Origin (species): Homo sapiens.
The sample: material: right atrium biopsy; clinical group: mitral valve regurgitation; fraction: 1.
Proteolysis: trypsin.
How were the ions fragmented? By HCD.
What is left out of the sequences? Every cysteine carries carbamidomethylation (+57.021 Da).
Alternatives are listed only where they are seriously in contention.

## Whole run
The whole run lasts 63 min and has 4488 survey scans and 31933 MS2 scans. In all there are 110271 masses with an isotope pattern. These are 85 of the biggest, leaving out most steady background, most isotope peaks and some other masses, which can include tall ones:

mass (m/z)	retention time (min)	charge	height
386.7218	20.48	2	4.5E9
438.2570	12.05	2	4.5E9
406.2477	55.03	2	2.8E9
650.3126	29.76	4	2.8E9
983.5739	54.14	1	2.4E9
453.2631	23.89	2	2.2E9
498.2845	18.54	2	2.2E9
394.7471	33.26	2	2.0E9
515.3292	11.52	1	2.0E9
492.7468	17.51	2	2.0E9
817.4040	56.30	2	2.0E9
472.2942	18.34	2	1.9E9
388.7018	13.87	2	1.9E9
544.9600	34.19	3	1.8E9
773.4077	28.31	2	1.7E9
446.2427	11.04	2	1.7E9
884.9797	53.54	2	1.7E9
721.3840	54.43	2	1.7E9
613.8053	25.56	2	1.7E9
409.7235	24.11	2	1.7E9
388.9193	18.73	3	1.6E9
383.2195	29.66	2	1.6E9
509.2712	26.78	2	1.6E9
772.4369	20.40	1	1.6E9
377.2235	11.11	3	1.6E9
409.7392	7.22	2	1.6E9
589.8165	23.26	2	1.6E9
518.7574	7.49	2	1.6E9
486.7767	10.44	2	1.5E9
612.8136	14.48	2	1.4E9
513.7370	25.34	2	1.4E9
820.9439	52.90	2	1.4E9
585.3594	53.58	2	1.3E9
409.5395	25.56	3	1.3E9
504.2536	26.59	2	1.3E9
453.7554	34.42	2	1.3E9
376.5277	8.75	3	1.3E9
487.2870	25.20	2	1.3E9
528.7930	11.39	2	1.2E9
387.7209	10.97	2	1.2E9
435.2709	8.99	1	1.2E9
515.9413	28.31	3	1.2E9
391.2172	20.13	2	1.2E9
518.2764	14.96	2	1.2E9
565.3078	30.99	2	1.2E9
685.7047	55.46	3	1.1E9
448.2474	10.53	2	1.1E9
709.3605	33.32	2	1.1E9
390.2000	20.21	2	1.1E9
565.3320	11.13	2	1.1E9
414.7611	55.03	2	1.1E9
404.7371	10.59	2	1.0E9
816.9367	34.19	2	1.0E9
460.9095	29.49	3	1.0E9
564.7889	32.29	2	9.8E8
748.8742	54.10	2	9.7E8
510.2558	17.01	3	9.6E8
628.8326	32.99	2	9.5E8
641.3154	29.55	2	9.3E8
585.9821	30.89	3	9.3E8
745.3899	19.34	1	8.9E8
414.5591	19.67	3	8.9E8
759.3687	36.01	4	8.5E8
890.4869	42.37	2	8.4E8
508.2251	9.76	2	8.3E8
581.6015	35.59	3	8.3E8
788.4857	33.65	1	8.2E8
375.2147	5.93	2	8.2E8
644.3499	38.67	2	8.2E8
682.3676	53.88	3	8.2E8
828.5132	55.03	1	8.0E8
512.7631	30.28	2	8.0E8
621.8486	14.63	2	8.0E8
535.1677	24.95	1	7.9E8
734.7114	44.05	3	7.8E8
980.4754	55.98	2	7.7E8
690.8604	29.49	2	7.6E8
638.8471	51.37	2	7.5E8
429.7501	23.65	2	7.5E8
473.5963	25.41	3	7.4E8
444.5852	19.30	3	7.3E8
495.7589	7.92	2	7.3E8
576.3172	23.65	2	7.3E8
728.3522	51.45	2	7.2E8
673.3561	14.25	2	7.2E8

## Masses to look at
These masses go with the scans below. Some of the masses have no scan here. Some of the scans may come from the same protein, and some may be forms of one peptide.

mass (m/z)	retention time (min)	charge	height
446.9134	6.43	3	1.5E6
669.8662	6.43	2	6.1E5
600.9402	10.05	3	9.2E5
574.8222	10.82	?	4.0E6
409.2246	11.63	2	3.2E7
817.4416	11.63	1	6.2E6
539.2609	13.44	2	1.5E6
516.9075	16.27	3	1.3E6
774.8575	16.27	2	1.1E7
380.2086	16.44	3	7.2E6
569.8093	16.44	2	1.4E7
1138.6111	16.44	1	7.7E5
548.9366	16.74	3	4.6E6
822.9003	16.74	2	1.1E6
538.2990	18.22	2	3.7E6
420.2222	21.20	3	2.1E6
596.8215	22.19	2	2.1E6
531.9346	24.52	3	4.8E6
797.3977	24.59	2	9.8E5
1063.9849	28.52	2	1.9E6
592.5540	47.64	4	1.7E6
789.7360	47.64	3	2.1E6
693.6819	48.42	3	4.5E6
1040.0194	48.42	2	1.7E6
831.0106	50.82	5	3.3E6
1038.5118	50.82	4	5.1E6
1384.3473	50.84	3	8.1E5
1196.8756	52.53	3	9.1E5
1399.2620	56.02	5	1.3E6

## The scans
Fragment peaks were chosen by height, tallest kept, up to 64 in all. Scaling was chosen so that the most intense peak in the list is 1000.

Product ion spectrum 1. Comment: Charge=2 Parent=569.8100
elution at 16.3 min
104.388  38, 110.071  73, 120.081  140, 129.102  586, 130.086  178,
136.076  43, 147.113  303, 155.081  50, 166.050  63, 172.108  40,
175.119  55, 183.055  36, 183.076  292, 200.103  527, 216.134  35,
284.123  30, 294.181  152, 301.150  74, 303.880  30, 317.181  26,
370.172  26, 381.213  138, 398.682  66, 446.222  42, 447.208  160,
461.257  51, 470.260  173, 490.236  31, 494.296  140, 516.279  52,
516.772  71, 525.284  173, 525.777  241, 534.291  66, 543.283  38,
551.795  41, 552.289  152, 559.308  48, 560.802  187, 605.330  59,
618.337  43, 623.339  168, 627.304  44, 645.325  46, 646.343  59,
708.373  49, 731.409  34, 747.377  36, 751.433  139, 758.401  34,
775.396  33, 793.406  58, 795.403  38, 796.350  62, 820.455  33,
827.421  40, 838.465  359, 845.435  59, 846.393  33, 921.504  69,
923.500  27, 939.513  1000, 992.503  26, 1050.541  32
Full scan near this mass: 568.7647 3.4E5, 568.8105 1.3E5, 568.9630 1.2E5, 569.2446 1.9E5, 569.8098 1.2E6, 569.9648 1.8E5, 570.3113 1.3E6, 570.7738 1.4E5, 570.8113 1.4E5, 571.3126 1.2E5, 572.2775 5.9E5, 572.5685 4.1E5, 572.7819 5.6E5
Marked peaks:
m/z 147.113: y1
m/z 294.181: y2
m/z 381.213: y3
m/z 494.296: y4
m/z 623.339: y5
m/z 751.433: y6
m/z 838.465: y7
m/z 939.513: y8
m/z 470.260: y8++
m/z 534.291: y9++
m/z 200.103: b2
m/z 301.150: b3
m/z 516.279: b5
m/z 645.325: b6
m/z 758.401: b7
m/z 845.435: b8
m/z 992.503: b9
m/z 129.102: y1-H2O
m/z 130.086: y1-NH3
m/z 605.330: y5-H2O
m/z 820.455: y7-H2O
m/z 921.504: y8-H2O
m/z 461.257: y8-H2O++
m/z 1050.541: y9-NH3
m/z 525.284: y9-H2O++
m/z 525.777: y9-NH3++
m/z 183.076: b2-NH3
m/z 284.123: b3-NH3
m/z 370.172: b4-H2O
m/z 627.304: b6-H2O
m/z 827.421: b8-H2O
m/z 172.108: a2
m/z 560.802: precursor-H2O++
m/z 216.134: internal-SK
m/z 317.181: internal-TSK
m/z 446.222: internal-TSKE
m/z 120.081: immonium F
Putative peptide: AQTSKELSFK (99%)

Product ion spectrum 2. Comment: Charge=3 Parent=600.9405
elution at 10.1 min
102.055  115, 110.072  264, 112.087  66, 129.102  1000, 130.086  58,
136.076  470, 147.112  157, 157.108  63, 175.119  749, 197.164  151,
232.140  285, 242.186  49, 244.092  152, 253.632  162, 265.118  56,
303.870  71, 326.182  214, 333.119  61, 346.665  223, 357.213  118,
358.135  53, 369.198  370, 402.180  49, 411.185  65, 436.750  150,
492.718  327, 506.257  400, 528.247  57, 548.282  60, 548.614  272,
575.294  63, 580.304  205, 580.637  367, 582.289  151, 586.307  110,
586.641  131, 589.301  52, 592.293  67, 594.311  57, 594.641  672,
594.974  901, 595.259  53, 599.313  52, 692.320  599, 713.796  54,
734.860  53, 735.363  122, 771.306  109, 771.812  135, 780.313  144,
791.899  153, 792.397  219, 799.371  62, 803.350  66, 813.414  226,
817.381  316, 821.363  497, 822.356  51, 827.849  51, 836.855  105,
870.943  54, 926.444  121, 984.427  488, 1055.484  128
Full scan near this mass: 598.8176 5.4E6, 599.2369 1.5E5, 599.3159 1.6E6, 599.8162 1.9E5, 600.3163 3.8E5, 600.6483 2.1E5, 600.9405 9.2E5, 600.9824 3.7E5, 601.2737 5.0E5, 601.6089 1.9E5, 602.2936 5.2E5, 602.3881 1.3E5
Marked peaks:
m/z 175.119: y1
m/z 232.140: y2
m/z 369.198: y3
m/z 506.257: y4
m/z 253.632: y4++
m/z 692.320: y6
m/z 346.665: y6++
m/z 821.363: y7
m/z 411.185: y7++
m/z 984.427: y8
m/z 492.718: y8++
m/z 780.313: y12++
m/z 836.855: y13++
m/z 242.186: b2
m/z 357.213: b3
m/z 599.313: b5
m/z 817.381: b6
m/z 157.108: y1-H2O
m/z 803.350: y7-H2O
m/z 402.180: y7-H2O++
m/z 713.796: y11-H2O++
m/z 771.306: y12-H2O++
m/z 827.849: y13-H2O++
m/z 582.289: b5-NH3
m/z 799.371: b6-H2O
m/z 595.259: precursor-NH3+++
m/z 244.092: internal-DQ
m/z 333.119: internal-NW[+31.9898]
m/z 358.135: internal-DQN
m/z 102.055: immonium E
m/z 110.072: immonium H
m/z 112.087: immonium R-NH3
m/z 136.076: immonium Y
m/z 771.812: y12-H2O++ iso1
Putative peptide: KIDQNW[+31.9898]YEGEHHGR (90%)

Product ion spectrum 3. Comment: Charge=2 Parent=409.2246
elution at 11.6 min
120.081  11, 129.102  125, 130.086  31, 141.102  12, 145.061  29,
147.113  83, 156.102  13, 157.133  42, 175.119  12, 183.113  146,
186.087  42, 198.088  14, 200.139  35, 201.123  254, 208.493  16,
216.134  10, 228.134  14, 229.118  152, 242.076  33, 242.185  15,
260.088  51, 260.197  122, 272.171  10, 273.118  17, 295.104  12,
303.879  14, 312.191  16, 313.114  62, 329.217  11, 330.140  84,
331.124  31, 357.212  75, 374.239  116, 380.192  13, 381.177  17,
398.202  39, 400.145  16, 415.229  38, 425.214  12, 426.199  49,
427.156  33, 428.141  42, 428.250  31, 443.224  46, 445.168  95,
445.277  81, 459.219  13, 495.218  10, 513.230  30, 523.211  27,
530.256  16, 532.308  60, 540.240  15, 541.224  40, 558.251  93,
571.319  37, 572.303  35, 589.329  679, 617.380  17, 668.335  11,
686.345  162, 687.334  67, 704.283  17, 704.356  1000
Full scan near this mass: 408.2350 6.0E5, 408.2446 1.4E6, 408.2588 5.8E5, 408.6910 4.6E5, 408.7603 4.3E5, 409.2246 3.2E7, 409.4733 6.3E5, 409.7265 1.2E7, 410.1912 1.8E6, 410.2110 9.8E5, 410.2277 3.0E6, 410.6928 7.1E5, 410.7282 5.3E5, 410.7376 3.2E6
Marked peaks:
m/z 147.113: y1
m/z 260.197: y2
m/z 374.239: y3
m/z 445.277: y4
m/z 532.308: y5
m/z 589.329: y6
m/z 704.356: y7
m/z 229.118: b2
m/z 558.251: b6
m/z 129.102: y1-H2O
m/z 130.086: y1-NH3
m/z 242.185: y2-H2O
m/z 357.212: y3-NH3
m/z 428.250: y4-NH3
m/z 571.319: y6-H2O
m/z 572.303: y6-NH3
m/z 686.345: y7-H2O
m/z 687.334: y7-NH3
m/z 426.199: b5-H2O
m/z 540.240: b6-H2O
m/z 541.224: b6-NH3
m/z 201.123: a2
m/z 530.256: a6
m/z 145.061: internal-GS
m/z 186.087: internal-AN
m/z 200.139: internal-NL-CO
m/z 228.134: internal-NL
m/z 242.076: internal-DGS-H2O
m/z 260.088: internal-DGS
m/z 273.118: internal-SAN
m/z 330.140: internal-GSAN
m/z 331.124: internal-DGSA
Putative peptide: IDGSANLK (99%)

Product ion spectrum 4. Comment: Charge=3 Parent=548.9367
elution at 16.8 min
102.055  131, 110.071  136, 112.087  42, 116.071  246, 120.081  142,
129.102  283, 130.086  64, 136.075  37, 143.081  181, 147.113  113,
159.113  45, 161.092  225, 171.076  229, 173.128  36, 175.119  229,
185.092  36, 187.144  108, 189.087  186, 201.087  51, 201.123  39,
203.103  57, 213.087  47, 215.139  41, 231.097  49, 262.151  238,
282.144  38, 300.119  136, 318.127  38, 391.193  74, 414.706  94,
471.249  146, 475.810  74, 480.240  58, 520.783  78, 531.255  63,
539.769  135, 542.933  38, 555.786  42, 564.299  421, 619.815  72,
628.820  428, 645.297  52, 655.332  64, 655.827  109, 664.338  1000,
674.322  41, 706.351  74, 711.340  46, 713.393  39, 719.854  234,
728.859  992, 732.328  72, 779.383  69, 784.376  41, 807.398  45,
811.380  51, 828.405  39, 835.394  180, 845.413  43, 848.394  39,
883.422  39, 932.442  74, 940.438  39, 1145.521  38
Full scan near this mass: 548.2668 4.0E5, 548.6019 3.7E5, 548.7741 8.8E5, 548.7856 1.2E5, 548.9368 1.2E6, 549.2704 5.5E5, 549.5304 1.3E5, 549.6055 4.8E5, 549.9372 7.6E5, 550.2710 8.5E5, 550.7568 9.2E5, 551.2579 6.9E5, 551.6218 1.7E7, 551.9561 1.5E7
Marked peaks:
m/z 175.119: y1
m/z 828.405: y7
m/z 414.706: y7++
m/z 471.249: y8++
m/z 520.783: y9++
m/z 564.299: y10++
m/z 628.820: y11++
m/z 664.338: y12++
m/z 728.859: y13++
m/z 779.383: y14++
m/z 189.087: b2
m/z 318.127: b3
m/z 674.322: y6-NH3
m/z 811.380: y7-NH3
m/z 555.786: y10-NH3++
m/z 619.815: y11-H2O++
m/z 655.332: y12-H2O++
m/z 655.827: y12-NH3++
m/z 719.854: y13-H2O++
m/z 171.076: b2-H2O
m/z 300.119: b3-H2O
m/z 161.092: a2
m/z 542.933: precursor-H2O+++
m/z 201.087: internal-EA
m/z 203.103: internal-TE-CO
m/z 213.087: internal-TE-H2O
m/z 231.097: internal-TE
m/z 102.055: immonium E
m/z 110.071: immonium H
m/z 112.087: immonium R-NH3
Putative peptide: STEAESVLHSEGSRR (99%)

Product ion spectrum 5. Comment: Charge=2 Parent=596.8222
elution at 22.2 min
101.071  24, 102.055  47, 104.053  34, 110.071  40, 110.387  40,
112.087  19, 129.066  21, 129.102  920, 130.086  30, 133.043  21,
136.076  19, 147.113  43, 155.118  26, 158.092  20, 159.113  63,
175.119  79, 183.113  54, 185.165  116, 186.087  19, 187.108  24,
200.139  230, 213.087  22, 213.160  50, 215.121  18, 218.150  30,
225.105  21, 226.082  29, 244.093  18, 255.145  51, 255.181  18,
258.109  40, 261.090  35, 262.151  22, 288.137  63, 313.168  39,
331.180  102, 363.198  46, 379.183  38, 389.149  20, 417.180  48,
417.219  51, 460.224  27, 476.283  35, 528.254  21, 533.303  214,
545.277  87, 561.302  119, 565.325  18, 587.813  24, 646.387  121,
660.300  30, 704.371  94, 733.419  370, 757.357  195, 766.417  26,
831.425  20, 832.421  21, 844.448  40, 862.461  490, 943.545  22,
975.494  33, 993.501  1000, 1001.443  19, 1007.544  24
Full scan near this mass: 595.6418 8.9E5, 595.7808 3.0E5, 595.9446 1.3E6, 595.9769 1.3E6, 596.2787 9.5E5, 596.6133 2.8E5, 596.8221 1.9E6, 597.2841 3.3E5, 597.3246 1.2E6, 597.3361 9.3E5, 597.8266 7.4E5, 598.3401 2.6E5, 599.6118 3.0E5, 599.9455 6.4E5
Marked peaks:
m/z 175.119: y1
m/z 262.151: y2
m/z 363.198: y3
m/z 476.283: y4
m/z 533.303: y5
m/z 646.387: y6
m/z 733.419: y7
m/z 862.461: y8
m/z 993.501: y9
m/z 561.302: y10++
m/z 200.139: b2
m/z 331.180: b3
m/z 460.224: b4
m/z 158.092: y1-NH3
m/z 844.448: y8-H2O
m/z 975.494: y9-H2O
m/z 183.113: b2-NH3
m/z 313.168: b3-H2O
m/z 587.813: precursor-H2O++
m/z 261.090: internal-ME
m/z 102.055: immonium E
m/z 104.053: immonium M
m/z 112.087: immonium R-NH3
Putative peptide: AKMESLGITSR (99%)

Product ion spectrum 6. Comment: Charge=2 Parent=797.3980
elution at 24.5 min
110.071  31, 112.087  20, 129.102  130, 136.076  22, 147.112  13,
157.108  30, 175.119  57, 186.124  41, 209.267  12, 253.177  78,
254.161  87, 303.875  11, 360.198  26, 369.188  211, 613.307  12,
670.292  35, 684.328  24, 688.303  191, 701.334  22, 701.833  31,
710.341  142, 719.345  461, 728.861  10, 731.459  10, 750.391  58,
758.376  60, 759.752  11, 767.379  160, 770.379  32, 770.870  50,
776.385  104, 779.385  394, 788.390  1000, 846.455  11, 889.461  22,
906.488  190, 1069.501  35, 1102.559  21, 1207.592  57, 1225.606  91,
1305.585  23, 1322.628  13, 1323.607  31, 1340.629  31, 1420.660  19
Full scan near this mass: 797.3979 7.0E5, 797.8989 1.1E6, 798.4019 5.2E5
Marked peaks:
m/z 175.119: y1
m/z 360.198: y4
m/z 906.488: y9
m/z 1225.606: y12
m/z 613.307: y12++
m/z 1340.629: y13
m/z 719.345: y14++
m/z 254.161: b2
m/z 369.188: b3
m/z 688.303: b6
m/z 710.341: b14++
m/z 157.108: y1-H2O
m/z 889.461: y9-NH3
m/z 1207.592: y12-H2O
m/z 1322.628: y13-H2O
m/z 1323.607: y13-NH3
m/z 1420.660: y14-NH3
m/z 670.292: b6-H2O
m/z 701.334: b14-H2O++
m/z 701.833: b14-NH3++
m/z 788.390: precursor-H2O++
m/z 112.087: immonium R-NH3
m/z 136.076: immonium Y
Putative peptide: RPDGFDGLGYRGGAR (90%)

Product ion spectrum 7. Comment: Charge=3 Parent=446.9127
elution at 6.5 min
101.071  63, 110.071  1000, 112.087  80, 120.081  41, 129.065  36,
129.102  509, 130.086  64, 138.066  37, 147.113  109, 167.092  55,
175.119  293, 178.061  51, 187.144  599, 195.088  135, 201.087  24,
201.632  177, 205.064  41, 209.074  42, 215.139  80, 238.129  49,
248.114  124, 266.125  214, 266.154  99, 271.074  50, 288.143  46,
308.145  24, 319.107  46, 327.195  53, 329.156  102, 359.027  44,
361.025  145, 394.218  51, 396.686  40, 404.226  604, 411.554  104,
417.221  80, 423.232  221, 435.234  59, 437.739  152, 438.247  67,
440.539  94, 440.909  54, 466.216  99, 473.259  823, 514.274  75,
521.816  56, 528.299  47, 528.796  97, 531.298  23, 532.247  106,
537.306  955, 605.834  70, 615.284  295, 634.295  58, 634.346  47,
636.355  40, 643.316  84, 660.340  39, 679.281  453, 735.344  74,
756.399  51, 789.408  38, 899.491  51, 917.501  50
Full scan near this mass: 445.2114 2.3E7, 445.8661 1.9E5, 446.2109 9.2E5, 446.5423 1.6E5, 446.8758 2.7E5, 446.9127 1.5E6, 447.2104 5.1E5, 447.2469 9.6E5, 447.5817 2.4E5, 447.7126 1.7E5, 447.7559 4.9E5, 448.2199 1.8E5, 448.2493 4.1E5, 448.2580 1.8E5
Marked peaks:
m/z 175.119: y1
m/z 201.632: y3++
m/z 531.298: y4
m/z 266.154: y4++
m/z 660.340: y5
m/z 437.739: y7++
m/z 473.259: y8++
m/z 537.306: y9++
m/z 605.834: y10++
m/z 404.226: y10+++
m/z 634.346: y11++
m/z 423.232: y11+++
m/z 129.065: b2
m/z 266.125: b3
m/z 394.218: b4
m/z 514.274: y4-NH3
m/z 643.316: y5-NH3
m/z 756.399: y6-NH3
m/z 528.299: y9-H2O++
m/z 528.796: y9-NH3++
m/z 248.114: b3-H2O
m/z 101.071: a2
m/z 238.129: a3
m/z 440.909: precursor-H2O+++
m/z 167.092: internal-GH-CO
m/z 187.144: internal-TL-CO
m/z 195.088: internal-GH
m/z 201.087: internal-EA
m/z 215.139: internal-TL
m/z 438.247: internal-HKAT
m/z 110.071: immonium H
m/z 112.087: immonium R-NH3
Putative peptide: AGHKATLEEARR (99%)

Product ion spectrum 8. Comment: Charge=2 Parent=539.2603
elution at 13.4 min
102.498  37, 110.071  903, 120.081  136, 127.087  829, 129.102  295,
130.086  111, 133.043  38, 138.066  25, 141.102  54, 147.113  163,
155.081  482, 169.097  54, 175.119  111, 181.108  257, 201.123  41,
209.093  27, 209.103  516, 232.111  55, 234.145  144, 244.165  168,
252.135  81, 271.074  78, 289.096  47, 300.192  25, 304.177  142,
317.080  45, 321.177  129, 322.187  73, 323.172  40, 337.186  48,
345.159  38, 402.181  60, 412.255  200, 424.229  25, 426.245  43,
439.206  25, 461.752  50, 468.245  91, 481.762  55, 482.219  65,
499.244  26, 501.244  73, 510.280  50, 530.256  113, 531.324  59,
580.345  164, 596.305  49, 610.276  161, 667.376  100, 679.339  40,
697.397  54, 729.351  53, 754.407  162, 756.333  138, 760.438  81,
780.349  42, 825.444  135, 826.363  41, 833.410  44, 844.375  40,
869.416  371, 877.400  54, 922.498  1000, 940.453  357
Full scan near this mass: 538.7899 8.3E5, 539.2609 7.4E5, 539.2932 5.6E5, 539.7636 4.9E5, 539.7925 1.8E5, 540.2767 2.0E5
Marked peaks:
m/z 147.113: y1
m/z 234.145: y2
m/z 321.177: y3
m/z 468.245: y4
m/z 596.305: y5
m/z 756.333: y6
m/z 869.416: y7
m/z 940.453: y8
m/z 209.103: b2
m/z 322.187: b3
m/z 482.219: b4
m/z 610.276: b5
m/z 844.375: b7
m/z 129.102: y1-H2O
m/z 130.086: y1-NH3
m/z 304.177: b3-H2O
m/z 826.363: b7-H2O
m/z 181.108: a2
m/z 530.256: precursor-H2O++
m/z 289.096: internal-CQ
m/z 345.159: internal-ALC
m/z 402.181: internal-LCQ
m/z 110.071: immonium H
m/z 120.081: immonium F
m/z 133.043: immonium C(cam)
Putative peptide: HALCQFSSK (99%)
Probably co-isolated: GPPASSPAPAPK, 2+, precursor 538.79. Ions: b2 155.081, y2 244.165, b3 252.135, b4 323.172, y4 412.255, y6 580.345, y7 667.376, y8 754.407, y9 825.444, b10 833.410, y10 922.498

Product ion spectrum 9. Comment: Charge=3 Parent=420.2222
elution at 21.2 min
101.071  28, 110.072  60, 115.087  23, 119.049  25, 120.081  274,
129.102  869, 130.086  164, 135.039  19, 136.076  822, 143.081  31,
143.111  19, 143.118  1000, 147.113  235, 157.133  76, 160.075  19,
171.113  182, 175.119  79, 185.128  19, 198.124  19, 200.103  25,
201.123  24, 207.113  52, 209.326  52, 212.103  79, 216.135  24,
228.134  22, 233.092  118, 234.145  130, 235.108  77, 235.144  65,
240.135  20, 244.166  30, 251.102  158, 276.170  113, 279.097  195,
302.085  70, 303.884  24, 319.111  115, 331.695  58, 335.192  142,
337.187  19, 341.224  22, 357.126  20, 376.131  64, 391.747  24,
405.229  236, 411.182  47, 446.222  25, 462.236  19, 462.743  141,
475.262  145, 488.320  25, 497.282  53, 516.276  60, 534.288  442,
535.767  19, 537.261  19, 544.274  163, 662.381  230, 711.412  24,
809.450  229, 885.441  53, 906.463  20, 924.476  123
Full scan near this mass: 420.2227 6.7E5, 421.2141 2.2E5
Marked peaks:
m/z 147.113: y1
m/z 234.145: y2
m/z 335.192: y3
m/z 534.288: y5
m/z 662.381: y6
m/z 331.695: y6++
m/z 809.450: y7
m/z 405.229: y7++
m/z 924.476: y8
m/z 462.743: y8++
m/z 544.274: y9++
m/z 171.113: b2
m/z 462.236: b8++
m/z 129.102: y1-H2O
m/z 130.086: y1-NH3
m/z 216.135: y2-H2O
m/z 446.222: y4-NH3
m/z 516.276: y5-H2O
m/z 906.463: y8-H2O
m/z 143.118: a2
m/z 200.103: internal-AQ
m/z 251.102: internal-YD-CO
m/z 276.170: internal-FK
m/z 279.097: internal-YD
m/z 101.071: immonium Q
m/z 120.081: immonium F
m/z 136.076: immonium Y
Putative peptide: AVYDFKAQTSK with an M+1 precursor (99%)

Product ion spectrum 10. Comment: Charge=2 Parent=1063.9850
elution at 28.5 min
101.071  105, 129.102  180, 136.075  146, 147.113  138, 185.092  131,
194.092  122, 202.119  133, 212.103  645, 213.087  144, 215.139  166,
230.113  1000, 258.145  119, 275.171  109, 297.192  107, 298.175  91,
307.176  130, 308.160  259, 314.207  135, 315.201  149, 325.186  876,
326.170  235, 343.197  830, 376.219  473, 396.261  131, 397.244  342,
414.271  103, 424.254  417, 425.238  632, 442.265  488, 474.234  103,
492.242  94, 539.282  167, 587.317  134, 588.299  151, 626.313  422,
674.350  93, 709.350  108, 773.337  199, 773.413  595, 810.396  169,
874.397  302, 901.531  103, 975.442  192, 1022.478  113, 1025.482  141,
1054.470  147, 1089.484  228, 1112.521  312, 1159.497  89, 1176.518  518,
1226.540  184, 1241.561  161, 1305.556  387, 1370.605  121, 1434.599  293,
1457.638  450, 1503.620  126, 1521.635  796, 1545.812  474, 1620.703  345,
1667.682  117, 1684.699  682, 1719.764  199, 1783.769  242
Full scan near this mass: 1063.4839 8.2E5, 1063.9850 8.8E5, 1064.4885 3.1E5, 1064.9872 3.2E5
Marked peaks:
m/z 147.113: y1
m/z 275.171: y2
m/z 376.219: y3
m/z 539.282: y4
m/z 626.313: y5
m/z 874.397: y7
m/z 975.442: y8
m/z 1089.484: y9
m/z 1176.518: y10
m/z 1305.556: y11
m/z 1434.599: y12
m/z 1521.635: y13
m/z 1684.699: y14
m/z 1783.769: y15
m/z 230.113: b2
m/z 343.197: b3
m/z 442.265: b4
m/z 129.102: y1-H2O
m/z 258.145: y2-NH3
m/z 709.350: y6-CH4SO
m/z 810.396: y7-CH4SO
m/z 1025.482: y9-CH4SO
m/z 1112.521: y10-CH4SO
m/z 1159.497: y10-NH3
m/z 1241.561: y11-CH4SO
m/z 1370.605: y12-CH4SO
m/z 1457.638: y13-CH4SO
m/z 1503.620: y13-H2O
m/z 1620.703: y14-CH4SO
m/z 1667.682: y14-NH3
m/z 1719.764: y15-CH4SO
m/z 212.103: b2-H2O
m/z 213.087: b2-NH3
m/z 325.186: b3-H2O
m/z 326.170: b3-NH3
m/z 424.254: b4-H2O
m/z 425.238: b4-NH3
m/z 587.317: b5-H2O
m/z 588.299: b5-NH3
m/z 674.350: b6-H2O
m/z 101.071: a1
m/z 202.119: a2
m/z 315.201: a3
m/z 414.271: a4
m/z 1054.470: precursor-H2O++
m/z 215.139: internal-TI
m/z 314.207: internal-TIV
m/z 136.075: immonium Y
Putative peptide: QTIVYSEESNTTM[+15.9949]SYTQK with an M+1 precursor (99%)

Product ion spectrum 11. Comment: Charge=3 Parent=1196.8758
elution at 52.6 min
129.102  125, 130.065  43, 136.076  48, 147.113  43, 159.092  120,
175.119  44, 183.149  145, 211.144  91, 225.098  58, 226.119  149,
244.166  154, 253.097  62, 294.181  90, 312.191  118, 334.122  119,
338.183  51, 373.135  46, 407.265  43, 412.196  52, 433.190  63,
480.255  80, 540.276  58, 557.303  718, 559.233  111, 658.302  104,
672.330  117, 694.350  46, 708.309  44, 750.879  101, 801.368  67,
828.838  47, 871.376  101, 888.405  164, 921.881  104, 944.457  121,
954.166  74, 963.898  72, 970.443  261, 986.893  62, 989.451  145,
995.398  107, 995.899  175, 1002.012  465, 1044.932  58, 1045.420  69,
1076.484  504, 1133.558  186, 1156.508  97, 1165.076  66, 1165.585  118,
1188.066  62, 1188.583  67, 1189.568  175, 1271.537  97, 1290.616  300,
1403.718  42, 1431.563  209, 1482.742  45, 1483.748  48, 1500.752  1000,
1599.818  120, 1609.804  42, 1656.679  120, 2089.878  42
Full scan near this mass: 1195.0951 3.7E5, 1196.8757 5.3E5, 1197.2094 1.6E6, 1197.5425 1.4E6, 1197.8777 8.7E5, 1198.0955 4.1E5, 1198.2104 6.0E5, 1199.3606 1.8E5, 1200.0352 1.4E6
Marked peaks:
m/z 147.113: y1
m/z 557.303: y5
m/z 672.330: y6
m/z 801.368: y7
m/z 888.405: y8
m/z 989.451: y9
m/z 1076.484: y10
m/z 1189.568: y11
m/z 1290.616: y12
m/z 1500.752: y14
m/z 750.879: y14++
m/z 1599.818: y15
m/z 708.309: b7
m/z 871.376: b8
m/z 970.443: b9
m/z 1156.508: b11
m/z 1271.537: b12
m/z 1431.563: b13
m/z 1656.679: b15
m/z 828.838: b15++
m/z 921.881: b16++
m/z 995.398: b17++
m/z 1044.932: b18++
m/z 129.102: y1-H2O
m/z 540.276: y5-NH3
m/z 1482.742: y14-H2O
m/z 986.893: b17-NH3++
m/z 183.149: internal-PI-CO
m/z 211.144: internal-PI
m/z 226.119: internal-PQ
m/z 294.181: internal-PIT-H2O
m/z 312.191: internal-PIT
m/z 334.122: internal-WM[+15.9949]
m/z 412.196: internal-PQW
m/z 433.190: internal-WM[+15.9949]V
m/z 559.233: internal-PQWM[+15.9949]
m/z 658.302: internal-PQWM[+15.9949]V
m/z 136.076: immonium Y
m/z 159.092: immonium W
m/z 995.899: b17++ iso1
m/z 1483.748: y14-H2O iso1
Putative peptide: KFCAGGSYVGEDCPQWM[+15.9949]VPITISTSEDPNQAK (99%)

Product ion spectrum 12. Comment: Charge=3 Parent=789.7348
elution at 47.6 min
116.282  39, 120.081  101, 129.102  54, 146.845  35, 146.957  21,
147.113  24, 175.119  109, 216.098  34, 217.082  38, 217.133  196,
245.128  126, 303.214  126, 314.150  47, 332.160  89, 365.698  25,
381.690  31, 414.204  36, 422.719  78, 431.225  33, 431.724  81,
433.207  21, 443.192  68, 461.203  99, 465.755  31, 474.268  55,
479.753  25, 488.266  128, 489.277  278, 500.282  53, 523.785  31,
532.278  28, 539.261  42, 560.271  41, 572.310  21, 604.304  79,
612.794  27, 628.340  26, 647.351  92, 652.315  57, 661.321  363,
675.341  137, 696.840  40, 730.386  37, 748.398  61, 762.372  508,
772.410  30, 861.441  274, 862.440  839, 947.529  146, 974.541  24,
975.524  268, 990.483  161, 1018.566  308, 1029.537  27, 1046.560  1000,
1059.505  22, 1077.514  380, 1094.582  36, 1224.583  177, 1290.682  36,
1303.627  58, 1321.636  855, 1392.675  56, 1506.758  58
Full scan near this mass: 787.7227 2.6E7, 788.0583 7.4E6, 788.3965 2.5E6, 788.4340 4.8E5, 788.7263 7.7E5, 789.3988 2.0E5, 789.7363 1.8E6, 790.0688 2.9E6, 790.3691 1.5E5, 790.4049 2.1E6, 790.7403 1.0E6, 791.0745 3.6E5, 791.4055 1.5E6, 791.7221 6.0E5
Marked peaks:
m/z 175.119: y1
m/z 303.214: y2
m/z 489.277: y4
m/z 604.304: y5
m/z 675.341: y6
m/z 762.372: y7
m/z 381.690: y7++
m/z 861.441: y8
m/z 431.225: y8++
m/z 990.483: y9
m/z 1077.514: y10
m/z 539.261: y10++
m/z 1224.583: y11
m/z 612.794: y11++
m/z 1321.636: y12
m/z 661.321: y12++
m/z 1392.675: y13
m/z 696.840: y13++
m/z 500.282: b4
m/z 647.351: b5
m/z 748.398: b6
m/z 862.440: b7
m/z 431.724: b7++
m/z 975.524: b8
m/z 488.266: b8++
m/z 1046.560: b9
m/z 523.785: b9++
m/z 572.310: b10++
m/z 1290.682: b11
m/z 1506.758: b13
m/z 1059.505: y10-H2O
m/z 1303.627: y12-H2O
m/z 652.315: y12-H2O++
m/z 730.386: b6-H2O
m/z 365.698: b6-H2O++
m/z 422.719: b7-H2O++
m/z 479.753: b8-NH3++
m/z 1029.537: b9-NH3
m/z 947.529: a8
m/z 1018.566: a9
m/z 216.098: internal-TN
m/z 217.082: internal-SE
m/z 217.133: internal-PF-CO
m/z 245.128: internal-PF
m/z 314.150: internal-PFS-H2O
m/z 332.160: internal-PFS
m/z 461.203: internal-PFSE
m/z 560.271: internal-PFSEV
m/z 120.081: immonium F
Putative peptide: TREIFTNLAPFSEVSADGEKR (99%)

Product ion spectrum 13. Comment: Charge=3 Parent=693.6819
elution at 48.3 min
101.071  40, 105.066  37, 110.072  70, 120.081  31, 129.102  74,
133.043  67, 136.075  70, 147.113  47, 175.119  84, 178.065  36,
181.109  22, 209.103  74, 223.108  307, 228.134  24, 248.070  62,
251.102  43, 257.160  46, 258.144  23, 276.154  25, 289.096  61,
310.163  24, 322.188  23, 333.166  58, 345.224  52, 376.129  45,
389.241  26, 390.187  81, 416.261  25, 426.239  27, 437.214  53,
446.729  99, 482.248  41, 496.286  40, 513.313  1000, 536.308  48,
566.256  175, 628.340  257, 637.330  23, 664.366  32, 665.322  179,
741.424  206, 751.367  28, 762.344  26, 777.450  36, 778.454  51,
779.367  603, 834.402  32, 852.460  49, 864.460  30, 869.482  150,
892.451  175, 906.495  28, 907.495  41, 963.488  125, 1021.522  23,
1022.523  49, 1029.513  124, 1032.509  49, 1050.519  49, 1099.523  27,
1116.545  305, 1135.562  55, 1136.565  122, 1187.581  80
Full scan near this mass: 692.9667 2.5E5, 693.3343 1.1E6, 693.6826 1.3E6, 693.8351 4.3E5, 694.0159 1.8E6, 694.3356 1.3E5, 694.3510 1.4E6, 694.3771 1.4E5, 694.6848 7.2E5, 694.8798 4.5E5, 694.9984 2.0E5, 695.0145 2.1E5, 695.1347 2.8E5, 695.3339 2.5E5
Marked peaks:
m/z 175.119: y1
m/z 345.224: y3
m/z 416.261: y4
m/z 513.313: y5
m/z 257.160: y5++
m/z 628.340: y6
m/z 741.424: y7
m/z 869.482: y8
m/z 1029.513: y9
m/z 1116.545: y10
m/z 1187.581: y11
m/z 209.103: b2
m/z 322.188: b3
m/z 437.214: b4
m/z 566.256: b5
m/z 665.322: b6
m/z 333.166: b6++
m/z 779.367: b7
m/z 390.187: b7++
m/z 892.451: b8
m/z 446.729: b8++
m/z 963.488: b9
m/z 482.248: b9++
m/z 1050.519: b10
m/z 496.286: y5-NH3
m/z 852.460: y8-NH3
m/z 426.239: y8-H2O++
m/z 1099.523: y10-NH3
m/z 762.344: b7-NH3
m/z 1032.509: b10-H2O
m/z 181.109: a2
m/z 637.330: a6
m/z 751.367: a7
m/z 864.460: a8
m/z 1022.523: a10
m/z 228.134: internal-NL
m/z 248.070: internal-SC
m/z 289.096: internal-CQ
m/z 376.129: internal-SCQ
m/z 101.071: immonium Q
m/z 110.072: immonium H
m/z 133.043: immonium C(cam)
Putative peptide: HALDEVNLASCQLDPAGLR (99%)
Probably co-isolated: SYNDELQFLEK, 2+, precursor 693.33. Ions: y1 147.113, b2 251.102, y2 276.154, y3 389.241, y4 536.308, y5 664.366, y6 777.450, y7 906.495, y8 1021.522, y9 1135.562

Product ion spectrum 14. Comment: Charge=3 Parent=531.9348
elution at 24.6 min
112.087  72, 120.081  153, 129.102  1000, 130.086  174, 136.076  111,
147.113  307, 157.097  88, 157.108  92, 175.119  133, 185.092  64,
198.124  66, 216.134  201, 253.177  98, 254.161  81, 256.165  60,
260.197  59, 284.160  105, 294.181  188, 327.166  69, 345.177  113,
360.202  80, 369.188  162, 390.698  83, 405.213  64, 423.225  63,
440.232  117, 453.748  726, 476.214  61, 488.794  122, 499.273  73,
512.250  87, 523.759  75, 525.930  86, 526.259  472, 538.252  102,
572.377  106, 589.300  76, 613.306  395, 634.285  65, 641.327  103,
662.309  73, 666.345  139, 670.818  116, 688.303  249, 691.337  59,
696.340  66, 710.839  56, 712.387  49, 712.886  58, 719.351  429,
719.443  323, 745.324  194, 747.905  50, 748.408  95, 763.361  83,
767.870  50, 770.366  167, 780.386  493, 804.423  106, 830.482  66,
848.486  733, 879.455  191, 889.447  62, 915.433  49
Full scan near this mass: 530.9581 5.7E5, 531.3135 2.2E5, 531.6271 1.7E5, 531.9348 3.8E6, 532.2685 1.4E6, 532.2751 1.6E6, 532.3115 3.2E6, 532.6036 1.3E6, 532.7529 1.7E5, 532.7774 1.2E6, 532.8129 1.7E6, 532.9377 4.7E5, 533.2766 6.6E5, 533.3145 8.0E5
The same neutral mass as scan 6, at another charge and at about the same time. The peaks in common include scan 6's b2, b3, b6, y1, y4, y12++ and y14++.
Marked peaks:
m/z 175.119: y1
m/z 360.202: y4
m/z 453.748: y9++
m/z 613.306: y12++
m/z 670.818: y13++
m/z 719.351: y14++
m/z 254.161: b2
m/z 369.188: b3
m/z 688.303: b6
m/z 745.324: b7
m/z 915.433: b9
m/z 157.108: y1-H2O
m/z 499.273: y5-NH3
m/z 662.309: y13-NH3++
m/z 710.839: y14-NH3++
m/z 525.930: precursor-H2O+++
m/z 526.259: precursor-NH3+++
m/z 112.087: immonium R-NH3
m/z 120.081: immonium F
m/z 136.076: immonium Y
Putative peptide: RPDGFDGLGYRGGAR (99%)
Probably co-isolated: SKEFAQIIK, 2+, precursor 532.31. Ions: y1 147.113, b2 216.134, y2 260.197, b3 345.177, y5 572.377, b6 691.337, y6 719.443, b7 804.423, y7 848.486

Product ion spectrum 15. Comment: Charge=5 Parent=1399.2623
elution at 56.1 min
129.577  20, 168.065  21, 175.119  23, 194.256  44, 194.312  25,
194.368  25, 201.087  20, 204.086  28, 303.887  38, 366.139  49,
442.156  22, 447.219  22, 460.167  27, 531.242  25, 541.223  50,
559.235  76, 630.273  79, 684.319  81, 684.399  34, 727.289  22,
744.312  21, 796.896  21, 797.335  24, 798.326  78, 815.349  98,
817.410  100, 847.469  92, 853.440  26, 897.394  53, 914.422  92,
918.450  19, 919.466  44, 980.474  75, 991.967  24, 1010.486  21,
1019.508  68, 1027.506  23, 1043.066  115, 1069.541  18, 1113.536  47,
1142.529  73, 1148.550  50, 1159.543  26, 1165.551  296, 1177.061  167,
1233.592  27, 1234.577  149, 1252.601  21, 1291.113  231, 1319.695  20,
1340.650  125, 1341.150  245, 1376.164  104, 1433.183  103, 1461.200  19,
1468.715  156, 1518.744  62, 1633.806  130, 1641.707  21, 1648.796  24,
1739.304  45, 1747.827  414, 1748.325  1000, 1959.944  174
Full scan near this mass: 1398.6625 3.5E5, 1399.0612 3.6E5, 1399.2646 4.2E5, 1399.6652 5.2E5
Marked peaks: none made
Putative peptide: no reliable match

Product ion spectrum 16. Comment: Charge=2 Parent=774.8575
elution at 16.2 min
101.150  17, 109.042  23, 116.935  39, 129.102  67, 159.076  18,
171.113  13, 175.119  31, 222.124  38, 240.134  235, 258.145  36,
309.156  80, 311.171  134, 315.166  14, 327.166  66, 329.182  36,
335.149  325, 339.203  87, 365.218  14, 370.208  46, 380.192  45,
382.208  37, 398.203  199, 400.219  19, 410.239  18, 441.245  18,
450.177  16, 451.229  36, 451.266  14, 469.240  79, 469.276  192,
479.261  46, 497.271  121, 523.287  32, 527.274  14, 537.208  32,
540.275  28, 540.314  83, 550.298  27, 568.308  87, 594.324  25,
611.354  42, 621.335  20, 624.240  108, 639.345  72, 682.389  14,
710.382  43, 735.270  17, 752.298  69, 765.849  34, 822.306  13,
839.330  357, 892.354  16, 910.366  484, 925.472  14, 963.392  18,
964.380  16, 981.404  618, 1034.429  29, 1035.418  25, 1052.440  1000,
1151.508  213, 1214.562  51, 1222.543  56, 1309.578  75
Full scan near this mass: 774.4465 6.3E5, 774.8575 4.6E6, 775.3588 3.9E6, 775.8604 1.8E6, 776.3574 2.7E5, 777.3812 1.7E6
Marked peaks:
m/z 175.119: y1
m/z 335.149: y2
m/z 450.177: y3
m/z 537.208: y4
m/z 624.240: y5
m/z 752.298: y6
m/z 839.330: y7
m/z 910.366: y8
m/z 981.404: y9
m/z 1052.440: y10
m/z 1151.508: y11
m/z 1222.543: y12
m/z 1309.578: y13
m/z 240.134: b2
m/z 327.166: b3
m/z 398.203: b4
m/z 497.271: b5
m/z 568.308: b6
m/z 639.345: b7
m/z 710.382: b8
m/z 925.472: b10
m/z 1214.562: b13
m/z 735.270: y6-NH3
m/z 822.306: y7-NH3
m/z 892.354: y8-H2O
m/z 963.392: y9-H2O
m/z 964.380: y9-NH3
m/z 1034.429: y10-H2O
m/z 1035.418: y10-NH3
m/z 222.124: b2-H2O
m/z 309.156: b3-H2O
m/z 380.192: b4-H2O
m/z 479.261: b5-H2O
m/z 550.298: b6-H2O
m/z 621.335: b7-H2O
m/z 311.171: b7-H2O++
m/z 370.208: a4
m/z 469.276: a5
m/z 540.314: a6
m/z 611.354: a7
m/z 682.389: a8
m/z 765.849: precursor-H2O++
m/z 159.076: internal-SA
m/z 171.113: internal-AV
m/z 258.145: internal-SAV
m/z 329.182: internal-SAVA
Putative peptide: [-17.0265]-QKSAVAAASQSSDCR (99%)

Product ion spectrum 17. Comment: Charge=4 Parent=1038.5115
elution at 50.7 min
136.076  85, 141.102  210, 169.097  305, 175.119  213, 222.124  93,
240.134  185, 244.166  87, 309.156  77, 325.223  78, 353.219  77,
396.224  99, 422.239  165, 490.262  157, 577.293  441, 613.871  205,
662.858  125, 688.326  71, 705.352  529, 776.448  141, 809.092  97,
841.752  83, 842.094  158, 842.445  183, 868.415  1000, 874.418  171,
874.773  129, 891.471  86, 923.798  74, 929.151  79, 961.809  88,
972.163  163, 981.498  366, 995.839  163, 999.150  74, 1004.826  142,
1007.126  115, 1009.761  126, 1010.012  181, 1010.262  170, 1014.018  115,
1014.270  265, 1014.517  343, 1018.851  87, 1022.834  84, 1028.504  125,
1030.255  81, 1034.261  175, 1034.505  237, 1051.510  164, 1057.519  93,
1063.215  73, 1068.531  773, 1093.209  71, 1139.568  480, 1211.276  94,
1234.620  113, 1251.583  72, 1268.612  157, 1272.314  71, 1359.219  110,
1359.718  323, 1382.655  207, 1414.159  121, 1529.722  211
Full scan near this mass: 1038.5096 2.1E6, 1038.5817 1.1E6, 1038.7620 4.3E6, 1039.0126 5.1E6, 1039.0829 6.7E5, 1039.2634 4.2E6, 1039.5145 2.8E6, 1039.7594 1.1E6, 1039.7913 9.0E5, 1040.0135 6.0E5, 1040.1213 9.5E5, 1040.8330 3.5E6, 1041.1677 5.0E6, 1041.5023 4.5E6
Marked peaks:
m/z 175.119: y1
m/z 490.262: y4
m/z 577.293: y5
m/z 705.352: y6
m/z 868.415: y7
m/z 981.498: y8
m/z 1139.568: y10
m/z 1268.612: y11
m/z 1382.655: y12
m/z 1529.722: y13
m/z 1251.583: y22++
m/z 1414.159: y25++
m/z 1093.209: y29+++
m/z 1211.276: y32+++
m/z 169.097: b2
m/z 240.134: b3
m/z 353.219: b4
m/z 874.418: b8
m/z 1068.531: b10
m/z 662.858: b12++
m/z 841.752: b23+++
m/z 874.773: b24+++
m/z 923.798: b25+++
m/z 961.809: b26+++
m/z 1004.826: b27+++
m/z 1028.504: b28+++
m/z 1057.519: b29+++
m/z 688.326: y6-NH3
m/z 222.124: b3-H2O
m/z 422.239: b5-H3PO4
m/z 776.448: b8-H3PO4
m/z 613.871: b12-H3PO4++
m/z 141.102: a2
m/z 325.223: a4
m/z 1014.018: precursor-H3PO4++++
m/z 1034.261: precursor-NH3++++
m/z 136.076: immonium Y
m/z 1014.270: precursor-H3PO4++++ iso1
m/z 1014.517: precursor-H3PO4++++ iso2
m/z 1034.505: precursor-NH3++++ iso1
Putative peptide: APALS[+79.9663]PTRPPKKPLDYVQDHSSGVFNEASLYQSSIDR (95%)

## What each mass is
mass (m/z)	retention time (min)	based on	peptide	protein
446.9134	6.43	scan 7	AGHKATLEEARR	NPEPPS
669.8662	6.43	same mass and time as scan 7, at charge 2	AGHKATLEEARR	NPEPPS
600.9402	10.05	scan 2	KIDQNW[+31.9898]YEGEHHGR	SORBS2 (or a close relative)
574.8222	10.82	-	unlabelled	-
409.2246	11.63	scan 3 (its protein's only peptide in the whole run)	IDGSANLK	ATP1B3 (rests on one peptide)
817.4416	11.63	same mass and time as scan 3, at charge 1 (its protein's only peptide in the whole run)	IDGSANLK	ATP1B3 (rests on one peptide)
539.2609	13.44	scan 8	HALCQFSSK	MX2
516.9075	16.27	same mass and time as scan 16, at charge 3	[-17.0265]-QKSAVAAASQSSDCR	SORBS2
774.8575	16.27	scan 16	[-17.0265]-QKSAVAAASQSSDCR	SORBS2
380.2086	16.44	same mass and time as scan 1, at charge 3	AQTSKELSFK	SORBS2 (or a close relative)
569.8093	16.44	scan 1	AQTSKELSFK	SORBS2 (or a close relative)
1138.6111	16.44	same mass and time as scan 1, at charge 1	AQTSKELSFK	SORBS2 (or a close relative)
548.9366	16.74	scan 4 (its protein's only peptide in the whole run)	STEAESVLHSEGSRR	PEAK1 (rests on one peptide)
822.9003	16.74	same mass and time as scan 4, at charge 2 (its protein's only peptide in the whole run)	STEAESVLHSEGSRR	PEAK1 (rests on one peptide)
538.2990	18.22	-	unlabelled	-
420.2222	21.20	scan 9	AVYDFKAQTSK with an M+1 precursor	SORBS2 (or a close relative)
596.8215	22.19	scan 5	AKMESLGITSR	C8A
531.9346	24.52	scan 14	RPDGFDGLGYRGGAR	SLC25A46
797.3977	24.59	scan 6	RPDGFDGLGYRGGAR	SLC25A46
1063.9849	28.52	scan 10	QTIVYSEESNTTM[+15.9949]SYTQK with an M+1 precursor	SORBS2
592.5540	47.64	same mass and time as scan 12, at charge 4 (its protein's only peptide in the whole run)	TREIFTNLAPFSEVSADGEKR	DENND10 (or a close relative) (rests on one peptide)
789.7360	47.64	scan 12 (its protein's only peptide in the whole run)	TREIFTNLAPFSEVSADGEKR	DENND10 (or a close relative) (rests on one peptide)
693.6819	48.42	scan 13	HALDEVNLASCQLDPAGLR	NLRX1
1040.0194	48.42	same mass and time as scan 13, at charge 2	HALDEVNLASCQLDPAGLR	NLRX1
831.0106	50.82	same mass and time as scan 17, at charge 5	APALS[+79.9663]PTRPPKKPLDYVQDHSSGVFNEASLYQSSIDR	SORBS2 (or a close relative)
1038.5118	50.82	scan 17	APALS[+79.9663]PTRPPKKPLDYVQDHSSGVFNEASLYQSSIDR	SORBS2 (or a close relative)
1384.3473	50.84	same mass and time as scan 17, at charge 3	APALS[+79.9663]PTRPPKKPLDYVQDHSSGVFNEASLYQSSIDR	SORBS2 (or a close relative)
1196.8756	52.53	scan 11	KFCAGGSYVGEDCPQWM[+15.9949]VPITISTSEDPNQAK	NPEPPS
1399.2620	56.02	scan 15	unlabelled	-

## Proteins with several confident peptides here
- Scans 1, 2, 9, 10, 16 and 17: 6 peptides of Isoform 10 of Sorbin and SH3 domain-containing protein 2 (SORBS2, O94875-10). These scans cover residues 9-26, 149-163, 453-489, 594-609 and 619-632 of its 824 residues. 4 of the peptides could also come from a close relative.
- Scans 7 and 11: 2 peptides of Puromycin-sensitive aminopeptidase (NPEPPS, P55786). These scans cover residues 525-556 and 716-727 of its 919 residues.